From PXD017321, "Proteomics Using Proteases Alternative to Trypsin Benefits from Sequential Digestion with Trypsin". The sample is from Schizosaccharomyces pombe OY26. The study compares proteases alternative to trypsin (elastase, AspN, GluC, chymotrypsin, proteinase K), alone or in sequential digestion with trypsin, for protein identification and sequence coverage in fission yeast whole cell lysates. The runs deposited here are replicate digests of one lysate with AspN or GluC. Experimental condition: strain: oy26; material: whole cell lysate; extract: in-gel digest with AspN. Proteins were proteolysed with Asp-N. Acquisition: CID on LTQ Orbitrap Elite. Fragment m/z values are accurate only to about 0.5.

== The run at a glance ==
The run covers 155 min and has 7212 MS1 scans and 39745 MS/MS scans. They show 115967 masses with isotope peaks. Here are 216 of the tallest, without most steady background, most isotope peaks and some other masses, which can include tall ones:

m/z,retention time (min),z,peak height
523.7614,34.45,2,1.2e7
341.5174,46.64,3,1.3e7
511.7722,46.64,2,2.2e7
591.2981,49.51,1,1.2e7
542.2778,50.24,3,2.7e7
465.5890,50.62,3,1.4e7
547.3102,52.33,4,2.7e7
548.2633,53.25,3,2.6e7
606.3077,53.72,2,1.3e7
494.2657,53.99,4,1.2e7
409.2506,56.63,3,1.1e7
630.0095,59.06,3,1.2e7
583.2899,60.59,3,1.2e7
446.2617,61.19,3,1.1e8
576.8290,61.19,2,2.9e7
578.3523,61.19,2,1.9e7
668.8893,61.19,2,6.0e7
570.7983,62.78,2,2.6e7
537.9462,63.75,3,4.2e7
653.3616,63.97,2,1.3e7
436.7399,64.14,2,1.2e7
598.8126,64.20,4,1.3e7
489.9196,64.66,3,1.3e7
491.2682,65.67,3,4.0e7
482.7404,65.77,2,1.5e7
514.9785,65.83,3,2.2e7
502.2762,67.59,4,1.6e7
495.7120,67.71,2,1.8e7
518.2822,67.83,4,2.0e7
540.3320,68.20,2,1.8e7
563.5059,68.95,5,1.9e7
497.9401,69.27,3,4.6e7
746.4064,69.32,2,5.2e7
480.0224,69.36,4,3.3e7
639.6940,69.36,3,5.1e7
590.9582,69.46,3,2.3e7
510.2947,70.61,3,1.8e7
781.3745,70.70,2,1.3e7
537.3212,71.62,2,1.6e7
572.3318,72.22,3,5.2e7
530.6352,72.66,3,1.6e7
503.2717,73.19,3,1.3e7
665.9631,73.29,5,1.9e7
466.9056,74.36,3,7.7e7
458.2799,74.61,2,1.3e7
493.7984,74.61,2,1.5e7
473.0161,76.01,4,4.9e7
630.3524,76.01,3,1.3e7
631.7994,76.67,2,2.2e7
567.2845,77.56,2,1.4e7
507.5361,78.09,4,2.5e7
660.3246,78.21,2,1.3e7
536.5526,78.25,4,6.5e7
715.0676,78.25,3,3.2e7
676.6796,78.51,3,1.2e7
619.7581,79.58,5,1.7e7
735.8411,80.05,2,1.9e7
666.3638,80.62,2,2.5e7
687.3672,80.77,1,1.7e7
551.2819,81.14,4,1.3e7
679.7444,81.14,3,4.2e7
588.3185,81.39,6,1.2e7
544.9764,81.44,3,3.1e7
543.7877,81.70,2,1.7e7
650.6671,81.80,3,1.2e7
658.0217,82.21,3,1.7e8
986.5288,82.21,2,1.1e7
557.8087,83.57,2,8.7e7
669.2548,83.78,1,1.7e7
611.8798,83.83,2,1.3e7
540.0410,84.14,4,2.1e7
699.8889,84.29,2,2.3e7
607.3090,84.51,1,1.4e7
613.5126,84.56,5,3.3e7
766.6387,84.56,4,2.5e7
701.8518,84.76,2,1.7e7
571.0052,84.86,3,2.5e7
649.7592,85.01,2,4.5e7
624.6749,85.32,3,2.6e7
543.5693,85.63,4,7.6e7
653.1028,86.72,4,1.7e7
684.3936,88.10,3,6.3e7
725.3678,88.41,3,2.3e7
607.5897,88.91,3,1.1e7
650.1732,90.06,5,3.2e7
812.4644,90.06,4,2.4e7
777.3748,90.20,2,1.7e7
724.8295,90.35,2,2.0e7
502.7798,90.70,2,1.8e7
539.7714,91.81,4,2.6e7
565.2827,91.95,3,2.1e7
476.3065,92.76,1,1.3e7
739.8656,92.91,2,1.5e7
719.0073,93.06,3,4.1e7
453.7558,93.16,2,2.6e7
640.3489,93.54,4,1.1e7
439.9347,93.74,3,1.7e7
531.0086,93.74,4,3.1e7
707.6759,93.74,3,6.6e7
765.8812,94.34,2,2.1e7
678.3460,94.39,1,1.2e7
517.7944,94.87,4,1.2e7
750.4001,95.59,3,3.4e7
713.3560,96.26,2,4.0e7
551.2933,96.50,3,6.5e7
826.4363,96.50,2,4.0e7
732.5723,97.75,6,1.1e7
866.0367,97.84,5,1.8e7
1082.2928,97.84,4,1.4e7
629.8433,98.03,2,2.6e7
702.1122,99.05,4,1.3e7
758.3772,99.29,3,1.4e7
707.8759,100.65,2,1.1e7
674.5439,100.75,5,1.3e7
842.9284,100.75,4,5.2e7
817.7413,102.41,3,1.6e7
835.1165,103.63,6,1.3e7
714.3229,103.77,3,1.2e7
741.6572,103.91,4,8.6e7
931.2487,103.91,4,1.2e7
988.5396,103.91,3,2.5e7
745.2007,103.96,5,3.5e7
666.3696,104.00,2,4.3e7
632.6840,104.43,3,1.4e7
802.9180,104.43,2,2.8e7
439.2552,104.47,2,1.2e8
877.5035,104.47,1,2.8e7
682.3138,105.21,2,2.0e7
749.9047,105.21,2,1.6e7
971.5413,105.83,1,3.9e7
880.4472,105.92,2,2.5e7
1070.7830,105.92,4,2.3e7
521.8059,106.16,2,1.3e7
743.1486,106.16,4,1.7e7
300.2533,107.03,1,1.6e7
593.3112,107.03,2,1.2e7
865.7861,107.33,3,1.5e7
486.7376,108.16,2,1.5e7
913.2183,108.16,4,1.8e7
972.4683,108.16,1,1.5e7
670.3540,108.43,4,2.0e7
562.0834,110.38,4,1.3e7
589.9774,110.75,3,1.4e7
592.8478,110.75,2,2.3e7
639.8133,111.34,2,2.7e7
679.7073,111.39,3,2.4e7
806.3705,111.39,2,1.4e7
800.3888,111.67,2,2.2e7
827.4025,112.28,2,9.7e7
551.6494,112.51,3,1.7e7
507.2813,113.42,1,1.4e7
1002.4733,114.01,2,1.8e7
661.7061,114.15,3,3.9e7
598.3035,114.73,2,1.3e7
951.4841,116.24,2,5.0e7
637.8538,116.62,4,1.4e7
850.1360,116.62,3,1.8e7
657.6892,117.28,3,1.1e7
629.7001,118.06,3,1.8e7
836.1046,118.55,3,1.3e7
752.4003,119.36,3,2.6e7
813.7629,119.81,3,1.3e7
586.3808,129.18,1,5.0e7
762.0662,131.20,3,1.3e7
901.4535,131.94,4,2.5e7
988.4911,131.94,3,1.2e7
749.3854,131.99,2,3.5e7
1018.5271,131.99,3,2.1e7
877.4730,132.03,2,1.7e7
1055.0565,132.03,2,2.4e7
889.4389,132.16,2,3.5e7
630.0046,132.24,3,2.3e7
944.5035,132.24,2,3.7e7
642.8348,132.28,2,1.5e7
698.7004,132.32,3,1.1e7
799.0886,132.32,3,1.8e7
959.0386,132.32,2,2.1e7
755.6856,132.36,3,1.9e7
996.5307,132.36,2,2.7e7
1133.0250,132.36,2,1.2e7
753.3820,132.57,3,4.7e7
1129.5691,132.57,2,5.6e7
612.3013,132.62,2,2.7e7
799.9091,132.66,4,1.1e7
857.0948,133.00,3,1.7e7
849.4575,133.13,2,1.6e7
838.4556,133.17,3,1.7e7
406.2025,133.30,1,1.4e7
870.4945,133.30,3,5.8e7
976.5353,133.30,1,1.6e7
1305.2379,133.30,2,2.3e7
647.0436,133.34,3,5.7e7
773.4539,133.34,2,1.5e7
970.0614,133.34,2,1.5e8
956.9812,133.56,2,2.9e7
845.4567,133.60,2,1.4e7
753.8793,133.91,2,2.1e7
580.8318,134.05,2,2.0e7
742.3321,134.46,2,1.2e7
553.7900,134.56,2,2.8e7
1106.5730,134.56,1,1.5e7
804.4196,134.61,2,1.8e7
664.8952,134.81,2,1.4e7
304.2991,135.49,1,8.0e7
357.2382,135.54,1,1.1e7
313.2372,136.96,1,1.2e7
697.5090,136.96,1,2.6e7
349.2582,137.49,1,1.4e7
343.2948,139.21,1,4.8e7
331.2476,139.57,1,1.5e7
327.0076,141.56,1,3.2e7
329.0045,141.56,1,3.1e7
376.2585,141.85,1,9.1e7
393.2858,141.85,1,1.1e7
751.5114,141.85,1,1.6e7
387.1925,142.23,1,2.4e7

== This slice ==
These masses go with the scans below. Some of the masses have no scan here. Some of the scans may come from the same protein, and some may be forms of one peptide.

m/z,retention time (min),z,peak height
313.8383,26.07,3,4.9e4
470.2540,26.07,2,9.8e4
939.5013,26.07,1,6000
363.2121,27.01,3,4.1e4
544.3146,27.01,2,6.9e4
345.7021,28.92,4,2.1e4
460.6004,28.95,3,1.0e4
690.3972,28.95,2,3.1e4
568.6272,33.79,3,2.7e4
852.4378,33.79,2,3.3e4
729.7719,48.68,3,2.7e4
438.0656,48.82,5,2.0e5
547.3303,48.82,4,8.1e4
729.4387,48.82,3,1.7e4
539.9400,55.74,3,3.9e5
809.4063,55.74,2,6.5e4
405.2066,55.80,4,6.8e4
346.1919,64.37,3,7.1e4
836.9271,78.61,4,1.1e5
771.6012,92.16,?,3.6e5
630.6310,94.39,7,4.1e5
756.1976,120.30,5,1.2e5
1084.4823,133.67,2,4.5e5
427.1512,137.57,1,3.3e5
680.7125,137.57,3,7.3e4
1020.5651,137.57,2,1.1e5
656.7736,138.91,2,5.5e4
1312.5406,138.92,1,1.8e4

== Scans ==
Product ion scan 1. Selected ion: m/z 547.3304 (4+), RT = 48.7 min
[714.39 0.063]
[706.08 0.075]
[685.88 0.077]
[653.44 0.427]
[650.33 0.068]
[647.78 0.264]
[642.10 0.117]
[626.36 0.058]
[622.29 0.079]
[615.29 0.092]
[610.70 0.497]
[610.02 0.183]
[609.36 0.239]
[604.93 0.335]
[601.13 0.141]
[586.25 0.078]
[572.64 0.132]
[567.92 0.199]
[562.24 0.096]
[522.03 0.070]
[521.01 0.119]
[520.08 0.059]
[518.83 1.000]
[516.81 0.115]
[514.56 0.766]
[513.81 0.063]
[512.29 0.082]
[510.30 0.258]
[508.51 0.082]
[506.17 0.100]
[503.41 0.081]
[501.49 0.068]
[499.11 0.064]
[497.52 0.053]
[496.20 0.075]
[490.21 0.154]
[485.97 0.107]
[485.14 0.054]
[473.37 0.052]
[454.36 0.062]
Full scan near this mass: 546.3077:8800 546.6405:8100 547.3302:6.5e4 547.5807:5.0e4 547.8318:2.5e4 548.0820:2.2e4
Interpreted peaks:
mz,ion
473.37,y_4
586.25,y_5 +L
714.39,y_6 +Q
609.36,y_10++
610.70,y_15+++
653.44,y_16+++ +K
Top candidate: DNKKTRIIPRHLQLAIRN, very high, 99%

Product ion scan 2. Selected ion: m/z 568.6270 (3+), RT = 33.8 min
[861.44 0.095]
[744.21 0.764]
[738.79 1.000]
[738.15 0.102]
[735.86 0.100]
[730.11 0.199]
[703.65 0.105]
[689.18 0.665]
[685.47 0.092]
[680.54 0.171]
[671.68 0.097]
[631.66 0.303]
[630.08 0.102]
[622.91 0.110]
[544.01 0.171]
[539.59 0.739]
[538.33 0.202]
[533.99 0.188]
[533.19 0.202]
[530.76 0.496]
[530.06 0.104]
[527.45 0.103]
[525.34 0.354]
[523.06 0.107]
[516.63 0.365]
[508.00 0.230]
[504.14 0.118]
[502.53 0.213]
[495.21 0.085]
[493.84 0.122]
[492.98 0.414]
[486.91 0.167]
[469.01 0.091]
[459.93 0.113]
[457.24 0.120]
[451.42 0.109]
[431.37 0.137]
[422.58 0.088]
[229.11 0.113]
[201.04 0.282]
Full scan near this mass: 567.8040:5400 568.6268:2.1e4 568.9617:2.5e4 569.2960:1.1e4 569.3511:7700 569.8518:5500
Interpreted peaks:
mz,ion
861.44,y_8
431.37,y_8++
631.66,y_12++
689.18,y_13++ +D
738.79,y_14++ +V
530.76,y_15+++ +I
229.11,b_2 +DI
744.21,b_14++
201.04,a_2 or y_2-NH3
685.47,b_6 or y_6-H2O
Top candidate: DIVDKNSASANRSKQA, high, 90%

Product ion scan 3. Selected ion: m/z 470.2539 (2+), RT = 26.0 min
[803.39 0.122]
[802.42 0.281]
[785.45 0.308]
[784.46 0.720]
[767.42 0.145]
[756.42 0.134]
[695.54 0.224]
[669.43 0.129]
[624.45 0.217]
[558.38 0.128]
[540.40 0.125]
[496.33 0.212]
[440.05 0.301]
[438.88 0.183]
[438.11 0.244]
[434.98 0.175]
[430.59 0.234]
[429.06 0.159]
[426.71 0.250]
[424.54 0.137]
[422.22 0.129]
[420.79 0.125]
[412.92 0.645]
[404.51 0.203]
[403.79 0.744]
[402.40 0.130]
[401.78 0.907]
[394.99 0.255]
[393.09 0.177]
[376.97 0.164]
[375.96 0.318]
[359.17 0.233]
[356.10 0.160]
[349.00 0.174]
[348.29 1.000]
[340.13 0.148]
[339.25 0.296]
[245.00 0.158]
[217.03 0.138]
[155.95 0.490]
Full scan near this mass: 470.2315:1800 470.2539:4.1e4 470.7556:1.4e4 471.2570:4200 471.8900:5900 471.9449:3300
Interpreted peaks:
mz,ion
155.95,y_1 +H
496.33,y_4 +RAL
624.45,y_5 +K
695.54,y_6 +A
348.29,y_6++
412.92,y_7++ +E
245.00,b_2 +DE
784.46,b_7
767.42,b_7-NH3
217.03,a_2
756.42,a_7
785.45,b_7 isotope
Top candidate: DEAKRALH, very high, 99%

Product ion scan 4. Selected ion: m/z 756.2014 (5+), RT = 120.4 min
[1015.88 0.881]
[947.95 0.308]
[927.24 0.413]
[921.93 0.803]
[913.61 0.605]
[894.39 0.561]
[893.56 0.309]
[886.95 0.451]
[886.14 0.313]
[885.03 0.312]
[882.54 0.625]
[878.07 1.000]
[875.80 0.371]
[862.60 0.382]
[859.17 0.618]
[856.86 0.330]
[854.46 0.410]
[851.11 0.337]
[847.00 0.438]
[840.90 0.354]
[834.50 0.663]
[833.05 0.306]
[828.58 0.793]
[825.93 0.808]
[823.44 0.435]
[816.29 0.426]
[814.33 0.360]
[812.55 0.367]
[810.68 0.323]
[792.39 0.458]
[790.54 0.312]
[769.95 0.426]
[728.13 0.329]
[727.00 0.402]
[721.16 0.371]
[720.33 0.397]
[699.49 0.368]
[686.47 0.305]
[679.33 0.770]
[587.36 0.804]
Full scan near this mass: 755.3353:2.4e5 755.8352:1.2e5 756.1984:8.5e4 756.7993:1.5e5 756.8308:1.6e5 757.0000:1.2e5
Interpreted peaks:
mz,ion
587.36,y_5
686.47,y_6 +V
823.44,y_7 +H
921.93,b_16++
Top candidate: DHQVGLSYVVKLMQEDLATLNKQLTEHVPQSQK, high, 90%

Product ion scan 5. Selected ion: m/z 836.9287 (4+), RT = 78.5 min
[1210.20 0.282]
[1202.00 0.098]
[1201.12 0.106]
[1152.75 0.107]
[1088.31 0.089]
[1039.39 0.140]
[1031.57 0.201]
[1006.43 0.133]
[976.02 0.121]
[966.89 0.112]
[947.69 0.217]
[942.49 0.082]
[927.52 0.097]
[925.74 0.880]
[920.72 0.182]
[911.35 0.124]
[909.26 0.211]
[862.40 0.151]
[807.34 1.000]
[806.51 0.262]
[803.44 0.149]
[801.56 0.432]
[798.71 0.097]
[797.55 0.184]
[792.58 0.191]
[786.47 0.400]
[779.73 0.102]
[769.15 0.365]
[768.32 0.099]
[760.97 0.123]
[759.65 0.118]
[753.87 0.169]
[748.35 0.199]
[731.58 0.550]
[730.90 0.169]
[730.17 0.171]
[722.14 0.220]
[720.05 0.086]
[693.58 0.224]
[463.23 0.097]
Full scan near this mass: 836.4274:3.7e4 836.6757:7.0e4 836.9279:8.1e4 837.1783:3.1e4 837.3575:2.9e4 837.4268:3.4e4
Interpreted peaks: none
Top candidate: no peptide assigned

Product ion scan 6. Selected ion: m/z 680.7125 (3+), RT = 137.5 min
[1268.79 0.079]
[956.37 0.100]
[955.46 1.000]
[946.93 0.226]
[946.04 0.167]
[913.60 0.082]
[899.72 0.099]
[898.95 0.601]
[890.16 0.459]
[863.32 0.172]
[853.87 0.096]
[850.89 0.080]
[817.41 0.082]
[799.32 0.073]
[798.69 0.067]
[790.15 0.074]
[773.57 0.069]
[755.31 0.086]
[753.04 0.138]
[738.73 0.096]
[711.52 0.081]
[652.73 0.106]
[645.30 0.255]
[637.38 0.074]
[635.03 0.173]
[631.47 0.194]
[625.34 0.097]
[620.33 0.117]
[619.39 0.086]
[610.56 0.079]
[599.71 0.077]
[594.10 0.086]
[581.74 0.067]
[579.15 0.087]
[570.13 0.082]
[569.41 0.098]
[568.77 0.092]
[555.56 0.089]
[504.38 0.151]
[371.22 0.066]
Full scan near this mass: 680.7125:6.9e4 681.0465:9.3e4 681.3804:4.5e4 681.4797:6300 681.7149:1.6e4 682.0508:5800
Interpreted peaks:
mz,ion
773.57,y_7
913.60,b_10
798.69,b_17++
863.32,b_18++ +E
898.95,b_19++ +A
955.46,b_20++ +L
755.31,y_7-H2O
711.52,b_8-H2O
568.77,b_13-H2O++
625.34,b_14-H2O++
853.87,b_18-H2O++
946.04,b_20-H2O++
Top candidate: DGTTGVVVLAGALLEQAEALI, low, 60%

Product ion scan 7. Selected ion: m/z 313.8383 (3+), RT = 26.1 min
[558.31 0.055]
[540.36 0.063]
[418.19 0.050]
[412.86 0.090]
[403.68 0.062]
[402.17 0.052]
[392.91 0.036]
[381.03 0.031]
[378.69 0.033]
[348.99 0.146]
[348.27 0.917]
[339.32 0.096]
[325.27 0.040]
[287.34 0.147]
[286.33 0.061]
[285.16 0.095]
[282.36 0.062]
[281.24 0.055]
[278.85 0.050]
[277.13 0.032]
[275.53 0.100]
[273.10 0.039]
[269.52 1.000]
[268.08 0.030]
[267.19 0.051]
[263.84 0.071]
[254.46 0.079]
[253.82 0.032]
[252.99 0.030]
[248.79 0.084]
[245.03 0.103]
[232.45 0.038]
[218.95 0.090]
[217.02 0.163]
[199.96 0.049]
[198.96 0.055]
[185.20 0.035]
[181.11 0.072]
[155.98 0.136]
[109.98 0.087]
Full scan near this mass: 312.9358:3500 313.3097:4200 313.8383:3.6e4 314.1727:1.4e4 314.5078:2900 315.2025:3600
The same neutral mass as scan 3, at another charge and at about the same time. The peaks in common include that scan's b_2, y_1, y_6++ and y_7++.
Interpreted peaks:
mz,ion
155.98,y_1 +H
248.79,y_4++ +RAL
348.27,y_6++ +AK
412.86,y_7++ +E
275.53,y_7+++
245.03,b_2 +DE
217.02,a_2
269.52,y_2 or y_7-H2O+++
109.98,immonium H
Top candidate: DEAKRALH, very high, 99%

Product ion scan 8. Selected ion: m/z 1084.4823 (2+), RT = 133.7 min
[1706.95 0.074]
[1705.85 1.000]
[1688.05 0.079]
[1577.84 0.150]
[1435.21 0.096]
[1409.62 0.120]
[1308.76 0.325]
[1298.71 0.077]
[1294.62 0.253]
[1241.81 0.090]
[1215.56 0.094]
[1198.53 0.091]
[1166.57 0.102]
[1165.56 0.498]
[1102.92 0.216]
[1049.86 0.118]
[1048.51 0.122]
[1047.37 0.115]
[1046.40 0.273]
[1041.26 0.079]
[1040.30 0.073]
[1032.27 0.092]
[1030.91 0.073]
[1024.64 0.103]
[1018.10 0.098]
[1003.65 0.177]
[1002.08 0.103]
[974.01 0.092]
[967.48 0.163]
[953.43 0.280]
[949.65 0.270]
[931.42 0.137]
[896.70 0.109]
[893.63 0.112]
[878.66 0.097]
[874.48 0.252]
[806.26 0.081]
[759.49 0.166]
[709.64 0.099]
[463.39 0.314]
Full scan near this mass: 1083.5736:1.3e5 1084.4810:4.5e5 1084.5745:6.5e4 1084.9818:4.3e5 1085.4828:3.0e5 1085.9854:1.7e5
Interpreted peaks:
mz,ion
463.39,y_4
759.49,y_7 +PAK
874.48,y_8 +D
1003.65,y_9 +E
1215.56,y_11 +LV
806.26,b_6
953.43,b_7 +F
1165.56,b_9 +LV
1294.62,b_10 +E
1409.62,b_11 +D
1577.84,b_13 +PA
1705.85,b_14 +K
1002.08,b_17++ +PAE
1048.51,b_8-H2O
1166.57,b_9 isotope
1706.95,b_14 isotope
Top candidate: [Acetyl]-MDSWEDFLVEDPAKPAEF, very high, 99%

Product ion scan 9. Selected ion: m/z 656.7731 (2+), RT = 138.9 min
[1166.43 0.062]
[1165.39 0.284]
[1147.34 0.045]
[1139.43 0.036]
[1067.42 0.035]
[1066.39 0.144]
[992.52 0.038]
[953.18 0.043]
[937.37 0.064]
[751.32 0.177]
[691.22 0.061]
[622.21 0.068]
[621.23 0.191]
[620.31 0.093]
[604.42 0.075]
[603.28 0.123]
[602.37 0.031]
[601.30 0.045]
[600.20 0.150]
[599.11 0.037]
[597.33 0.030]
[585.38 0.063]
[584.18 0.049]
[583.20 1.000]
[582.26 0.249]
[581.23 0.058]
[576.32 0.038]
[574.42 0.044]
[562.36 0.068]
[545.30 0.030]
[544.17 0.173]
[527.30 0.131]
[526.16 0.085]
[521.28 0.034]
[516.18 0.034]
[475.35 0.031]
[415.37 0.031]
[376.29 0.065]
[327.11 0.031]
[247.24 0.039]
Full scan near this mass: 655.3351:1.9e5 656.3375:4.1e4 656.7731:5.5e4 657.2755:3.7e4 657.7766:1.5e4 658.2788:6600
Interpreted peaks:
mz,ion
247.24,y_2 +VE
751.32,y_6
937.37,y_7 +W
1139.43,y_9 +DS
376.29,b_3 +[Acetyl]-MDS
562.36,b_4 +W
691.22,b_5 +E
953.18,b_7 +DF
1066.39,b_8 +L
1165.39,b_9 +V
544.17,b_4-H2O
1147.34,b_9-H2O
545.30,b_4-H2O isotope
1067.42,b_8 isotope
1166.43,b_9 isotope
Top candidate: [Acetyl]-MDSWEDFLVE, very high, 99%

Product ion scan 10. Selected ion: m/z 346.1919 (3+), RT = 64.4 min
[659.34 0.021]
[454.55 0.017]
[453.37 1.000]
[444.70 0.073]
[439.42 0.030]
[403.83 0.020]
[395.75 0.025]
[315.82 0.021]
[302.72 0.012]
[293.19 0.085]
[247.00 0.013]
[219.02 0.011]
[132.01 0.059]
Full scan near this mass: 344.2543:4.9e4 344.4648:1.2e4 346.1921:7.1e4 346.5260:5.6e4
Interpreted peaks:
mz,ion
132.01,y_1 +I
395.75,y_6++
247.00,b_2 +DM
659.34,b_5 +RKQ
453.37,b_7++ +FV
Top candidate: DMRKQFVI, very high, 99%

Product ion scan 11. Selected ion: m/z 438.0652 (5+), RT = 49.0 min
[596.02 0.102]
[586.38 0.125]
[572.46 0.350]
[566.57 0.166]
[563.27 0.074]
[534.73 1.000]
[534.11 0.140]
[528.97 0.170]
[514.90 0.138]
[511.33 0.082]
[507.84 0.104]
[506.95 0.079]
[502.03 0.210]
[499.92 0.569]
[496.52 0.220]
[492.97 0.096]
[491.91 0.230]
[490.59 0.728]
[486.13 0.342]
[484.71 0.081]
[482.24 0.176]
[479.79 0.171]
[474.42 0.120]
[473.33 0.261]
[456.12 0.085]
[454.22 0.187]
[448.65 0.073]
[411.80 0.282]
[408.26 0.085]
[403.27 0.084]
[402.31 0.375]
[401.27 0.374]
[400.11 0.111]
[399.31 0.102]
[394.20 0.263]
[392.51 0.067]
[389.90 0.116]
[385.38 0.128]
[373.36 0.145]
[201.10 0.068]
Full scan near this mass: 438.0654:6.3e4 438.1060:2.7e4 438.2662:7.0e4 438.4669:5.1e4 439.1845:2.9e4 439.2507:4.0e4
Interpreted peaks:
mz,ion
402.31,y_3 +IRN
473.33,y_4 +A
586.38,y_5 +L
486.13,b_4
534.73,b_13+++
572.46,b_14+++ +L
534.11,b_9++ or y_13+++
403.27,y_3 isotope
Top candidate: DNKKTRIIPRHLQLAIRN, very high, 99%

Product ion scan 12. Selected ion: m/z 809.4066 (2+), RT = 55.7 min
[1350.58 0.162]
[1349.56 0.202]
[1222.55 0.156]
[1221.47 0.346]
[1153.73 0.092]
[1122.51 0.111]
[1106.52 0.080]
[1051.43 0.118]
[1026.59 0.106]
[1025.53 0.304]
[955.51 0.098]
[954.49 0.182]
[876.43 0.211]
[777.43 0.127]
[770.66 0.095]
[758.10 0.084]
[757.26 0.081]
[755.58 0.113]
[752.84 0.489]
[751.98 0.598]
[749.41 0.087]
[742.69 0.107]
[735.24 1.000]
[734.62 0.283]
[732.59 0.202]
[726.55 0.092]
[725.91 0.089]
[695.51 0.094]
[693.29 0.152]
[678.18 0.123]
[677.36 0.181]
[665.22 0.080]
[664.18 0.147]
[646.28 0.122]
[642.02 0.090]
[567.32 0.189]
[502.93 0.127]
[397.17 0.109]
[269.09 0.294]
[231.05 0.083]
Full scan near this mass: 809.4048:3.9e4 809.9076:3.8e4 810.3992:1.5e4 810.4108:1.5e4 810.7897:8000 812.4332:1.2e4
Interpreted peaks:
mz,ion
269.09,y_2 +HL
397.17,y_3 +K
567.32,y_5 +AV
954.49,y_8 +C[Carbamidomethyl]QV
1025.53,y_9 +A
1153.73,y_10 +K
642.02,y_11++ +E
751.98,y_13++ +GY
664.18,b_6
1051.43,b_9 +C[Carbamidomethyl]QV
1122.51,b_10 +A
1221.47,b_11 +V
1349.56,b_12 +K
777.43,y_7-NH3
646.28,b_6-H2O
665.22,b_6 isotope
955.51,y_8 isotope
1026.59,y_9 isotope
1222.55,b_11 isotope
1350.58,b_12 isotope
Top candidate: DGYEKAC[Carbamidomethyl]QVAVKHL, very high, 99%

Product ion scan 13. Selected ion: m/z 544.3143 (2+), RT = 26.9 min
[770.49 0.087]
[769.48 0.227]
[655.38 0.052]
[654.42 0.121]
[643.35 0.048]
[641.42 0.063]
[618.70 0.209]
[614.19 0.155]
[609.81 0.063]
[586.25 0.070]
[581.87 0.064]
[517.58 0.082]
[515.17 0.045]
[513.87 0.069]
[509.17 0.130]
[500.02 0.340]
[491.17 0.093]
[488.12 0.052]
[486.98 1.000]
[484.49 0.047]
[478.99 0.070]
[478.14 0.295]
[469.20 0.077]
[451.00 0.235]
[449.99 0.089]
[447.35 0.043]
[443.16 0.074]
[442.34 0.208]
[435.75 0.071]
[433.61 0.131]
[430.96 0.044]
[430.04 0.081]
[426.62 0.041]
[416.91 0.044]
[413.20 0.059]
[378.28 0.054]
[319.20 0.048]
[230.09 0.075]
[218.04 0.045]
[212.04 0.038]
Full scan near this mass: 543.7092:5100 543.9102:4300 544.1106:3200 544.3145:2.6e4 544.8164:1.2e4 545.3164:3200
Interpreted peaks:
mz,ion
218.04,y_2 +KA
319.20,y_3 +T
447.35,y_4 +K
486.98,y_8++
641.42,b_5
769.48,b_6 +K
500.02,b_8++ +TK
770.49,b_6 isotope
Top candidate: DQRQLKTKA, very high, 99%

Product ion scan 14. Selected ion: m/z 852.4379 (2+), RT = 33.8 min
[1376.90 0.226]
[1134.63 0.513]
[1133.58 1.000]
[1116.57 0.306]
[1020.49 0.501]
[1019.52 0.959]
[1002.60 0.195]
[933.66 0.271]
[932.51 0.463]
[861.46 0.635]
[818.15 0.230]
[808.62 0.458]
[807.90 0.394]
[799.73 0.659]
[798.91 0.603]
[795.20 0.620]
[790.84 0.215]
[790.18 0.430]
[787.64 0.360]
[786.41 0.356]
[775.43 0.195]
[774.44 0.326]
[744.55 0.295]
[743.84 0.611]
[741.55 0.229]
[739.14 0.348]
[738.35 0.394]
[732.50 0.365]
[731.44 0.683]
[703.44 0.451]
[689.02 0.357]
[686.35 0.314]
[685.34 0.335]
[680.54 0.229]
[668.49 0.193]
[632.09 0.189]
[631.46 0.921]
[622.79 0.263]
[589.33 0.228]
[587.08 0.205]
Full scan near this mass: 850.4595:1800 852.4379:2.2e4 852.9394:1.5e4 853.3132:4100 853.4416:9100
The same neutral mass as scan 2, in a different charge state and at about the same time. Recurring here: scan 2's y_8, y_12++, y_13++ and y_14++.
Interpreted peaks:
mz,ion
589.33,y_5
703.44,y_6 +N
774.44,y_7 +A
861.46,y_8 +S
932.51,y_9 +A
1019.52,y_10 +S
1133.58,y_11 +N
631.46,y_12++ +K
689.02,y_13++ +D
738.35,y_14++ +V
795.20,y_15++ +I
685.34,b_6
807.90,b_15++
1002.60,y_10-NH3
775.43,y_7 isotope
933.66,y_9 isotope
1020.49,y_10 isotope
1134.63,y_11 isotope
Top candidate: DIVDKNSASANRSKQA, very high, 99%

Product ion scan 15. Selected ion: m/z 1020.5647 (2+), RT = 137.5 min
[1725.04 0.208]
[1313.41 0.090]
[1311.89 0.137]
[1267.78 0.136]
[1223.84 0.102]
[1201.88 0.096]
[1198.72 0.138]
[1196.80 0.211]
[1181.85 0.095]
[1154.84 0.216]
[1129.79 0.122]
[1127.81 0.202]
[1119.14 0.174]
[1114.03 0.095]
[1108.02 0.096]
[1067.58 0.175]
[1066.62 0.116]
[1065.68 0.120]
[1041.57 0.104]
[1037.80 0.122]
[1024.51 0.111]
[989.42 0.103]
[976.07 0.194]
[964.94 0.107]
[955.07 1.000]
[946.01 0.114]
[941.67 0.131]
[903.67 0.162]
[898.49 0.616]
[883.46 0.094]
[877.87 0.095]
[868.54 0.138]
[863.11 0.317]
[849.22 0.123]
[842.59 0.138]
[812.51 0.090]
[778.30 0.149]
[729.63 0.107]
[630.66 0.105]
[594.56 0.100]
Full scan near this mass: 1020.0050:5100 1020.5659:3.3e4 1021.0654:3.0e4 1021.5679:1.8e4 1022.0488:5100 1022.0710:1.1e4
Interpreted peaks:
mz,ion
1127.81,y_11
1198.72,y_12 +A
1311.89,y_13 +L
630.66,b_7
729.63,b_8 +V
842.59,b_9 +L
1041.57,b_12 +AGA
1154.84,b_13 +L
1267.78,b_14 +L
1725.04,b_18
868.54,y_8-H2O
1181.85,y_12-NH3
Top candidate: DGTTGVVVLAGALLEQAEALI, high, 90%

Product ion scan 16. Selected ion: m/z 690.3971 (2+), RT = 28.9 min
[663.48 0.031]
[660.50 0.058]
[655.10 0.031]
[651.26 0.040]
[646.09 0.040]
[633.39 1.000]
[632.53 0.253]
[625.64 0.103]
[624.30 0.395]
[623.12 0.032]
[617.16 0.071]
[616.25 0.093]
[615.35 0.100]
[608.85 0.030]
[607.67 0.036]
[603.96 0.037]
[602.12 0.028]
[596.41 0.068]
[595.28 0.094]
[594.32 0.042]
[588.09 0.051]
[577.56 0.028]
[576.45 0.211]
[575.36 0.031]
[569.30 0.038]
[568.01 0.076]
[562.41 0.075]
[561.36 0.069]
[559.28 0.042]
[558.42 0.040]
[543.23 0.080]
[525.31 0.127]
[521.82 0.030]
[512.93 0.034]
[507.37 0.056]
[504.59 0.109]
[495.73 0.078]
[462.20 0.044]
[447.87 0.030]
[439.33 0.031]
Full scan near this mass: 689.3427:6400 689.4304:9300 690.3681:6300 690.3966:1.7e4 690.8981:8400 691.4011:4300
Interpreted peaks:
mz,ion
439.33,y_4
595.28,y_5 +R
504.59,y_8++ +KKR
Top candidate: DQEKKRRLHGI, very high, 99%

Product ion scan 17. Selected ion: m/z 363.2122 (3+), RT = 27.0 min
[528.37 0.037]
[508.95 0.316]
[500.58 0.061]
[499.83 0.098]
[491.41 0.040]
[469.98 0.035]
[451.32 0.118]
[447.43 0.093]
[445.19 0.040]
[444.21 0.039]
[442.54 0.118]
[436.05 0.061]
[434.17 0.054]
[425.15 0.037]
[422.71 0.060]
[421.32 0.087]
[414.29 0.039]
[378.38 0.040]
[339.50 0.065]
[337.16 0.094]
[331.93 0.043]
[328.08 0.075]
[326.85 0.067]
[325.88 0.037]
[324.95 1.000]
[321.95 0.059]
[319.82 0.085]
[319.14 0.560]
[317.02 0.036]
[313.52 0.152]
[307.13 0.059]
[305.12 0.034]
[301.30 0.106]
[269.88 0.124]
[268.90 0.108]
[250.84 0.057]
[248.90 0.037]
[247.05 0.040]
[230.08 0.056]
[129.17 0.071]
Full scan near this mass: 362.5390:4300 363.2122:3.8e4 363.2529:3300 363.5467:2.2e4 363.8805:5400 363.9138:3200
Same neutral mass as scan 13, at another charge and at about the same time. Recurring here: that scan's b_8++, y_3 and y_4.
Interpreted peaks:
mz,ion
319.14,y_3 +TKA
447.43,y_4 +K
324.95,y_8+++
528.37,b_4
499.83,b_8++
301.30,y_3-H2O
Top candidate: DQRQLKTKA, very high, 99%

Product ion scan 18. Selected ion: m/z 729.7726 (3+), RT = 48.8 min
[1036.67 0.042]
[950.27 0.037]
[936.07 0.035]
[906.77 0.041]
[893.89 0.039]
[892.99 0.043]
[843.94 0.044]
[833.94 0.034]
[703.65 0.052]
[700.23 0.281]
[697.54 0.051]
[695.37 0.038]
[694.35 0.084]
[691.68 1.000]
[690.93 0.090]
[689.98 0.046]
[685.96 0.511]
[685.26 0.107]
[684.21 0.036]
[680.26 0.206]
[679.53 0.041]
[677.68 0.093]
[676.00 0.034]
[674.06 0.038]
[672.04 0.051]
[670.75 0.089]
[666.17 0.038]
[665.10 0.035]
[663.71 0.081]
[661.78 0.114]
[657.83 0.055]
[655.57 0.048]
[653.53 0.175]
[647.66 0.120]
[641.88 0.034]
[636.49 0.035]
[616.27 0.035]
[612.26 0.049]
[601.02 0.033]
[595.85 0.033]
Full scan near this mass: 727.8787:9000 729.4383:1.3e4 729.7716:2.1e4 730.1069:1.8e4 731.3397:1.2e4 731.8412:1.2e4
Interpreted peaks:
mz,ion
680.26,b_11++
892.99,b_15++
Top candidate: DNKKTRIIPRHLQLAIRN via the M+1 peak, low, 60%

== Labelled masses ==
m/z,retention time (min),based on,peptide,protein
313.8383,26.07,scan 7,DEAKRALH,cct5
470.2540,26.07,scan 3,DEAKRALH,cct5
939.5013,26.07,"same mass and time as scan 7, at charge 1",DEAKRALH,cct5
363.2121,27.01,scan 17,DQRQLKTKA,SPAC3A12.13c
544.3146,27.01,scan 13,DQRQLKTKA,SPAC3A12.13c
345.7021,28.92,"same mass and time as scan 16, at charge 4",DQEKKRRLHGI,cct5
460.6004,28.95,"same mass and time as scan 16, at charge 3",DQEKKRRLHGI,cct5
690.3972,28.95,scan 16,DQEKKRRLHGI,cct5
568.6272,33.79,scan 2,DIVDKNSASANRSKQA,SPAC3A12.13c
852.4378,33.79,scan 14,DIVDKNSASANRSKQA,SPAC3A12.13c
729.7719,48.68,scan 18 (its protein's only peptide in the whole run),DNKKTRIIPRHLQLAIRN via the M+1 peak (uncertain),"hta1 (or a close relative), if the peptide is right (rests on one peptide)"
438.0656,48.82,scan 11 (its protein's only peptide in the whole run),DNKKTRIIPRHLQLAIRN,hta1 (or a close relative) (rests on one peptide)
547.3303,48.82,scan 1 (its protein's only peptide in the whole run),DNKKTRIIPRHLQLAIRN,hta1 (or a close relative) (rests on one peptide)
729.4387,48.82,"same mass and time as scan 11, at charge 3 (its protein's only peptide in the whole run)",DNKKTRIIPRHLQLAIRN,hta1 (or a close relative) (rests on one peptide)
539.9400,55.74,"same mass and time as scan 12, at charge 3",DGYEKAC[Carbamidomethyl]QVAVKHL,cct5
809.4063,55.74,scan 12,DGYEKAC[Carbamidomethyl]QVAVKHL,cct5
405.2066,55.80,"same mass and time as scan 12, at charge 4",DGYEKAC[Carbamidomethyl]QVAVKHL,cct5
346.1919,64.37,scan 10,DMRKQFVI,cct5
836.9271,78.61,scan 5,unassigned,-
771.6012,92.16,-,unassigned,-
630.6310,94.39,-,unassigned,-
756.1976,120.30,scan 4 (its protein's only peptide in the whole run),DHQVGLSYVVKLMQEDLATLNKQLTEHVPQSQK,nup44 (rests on one peptide)
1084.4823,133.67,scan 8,[Acetyl]-MDSWEDFLVEDPAKPAEF,SPAC3A12.13c
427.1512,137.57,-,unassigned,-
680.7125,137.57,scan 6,DGTTGVVVLAGALLEQAEALI (uncertain),"cct5, if the peptide is right"
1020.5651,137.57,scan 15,DGTTGVVVLAGALLEQAEALI,cct5
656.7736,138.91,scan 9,[Acetyl]-MDSWEDFLVE,SPAC3A12.13c
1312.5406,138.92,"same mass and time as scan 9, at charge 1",[Acetyl]-MDSWEDFLVE,SPAC3A12.13c

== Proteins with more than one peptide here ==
- Scans 2, 8, 9, 13, 14 and 17: 4 peptides of Probable eukaryotic translation initiation factor 3 subunit J (SPAC3A12.13c, P87128). These scans cover residues 1-18 and 127-151 of its 274 residues.
- Scans 3, 7, 10, 12, 15 and 16: 5 peptides of T-complex protein 1 subunit epsilon (cct5, Q9UTM4). These scans cover residues 23-33, 106-126, 137-150, 398-405 and 502-509 of its 546 residues. Scan 6 may belong here too.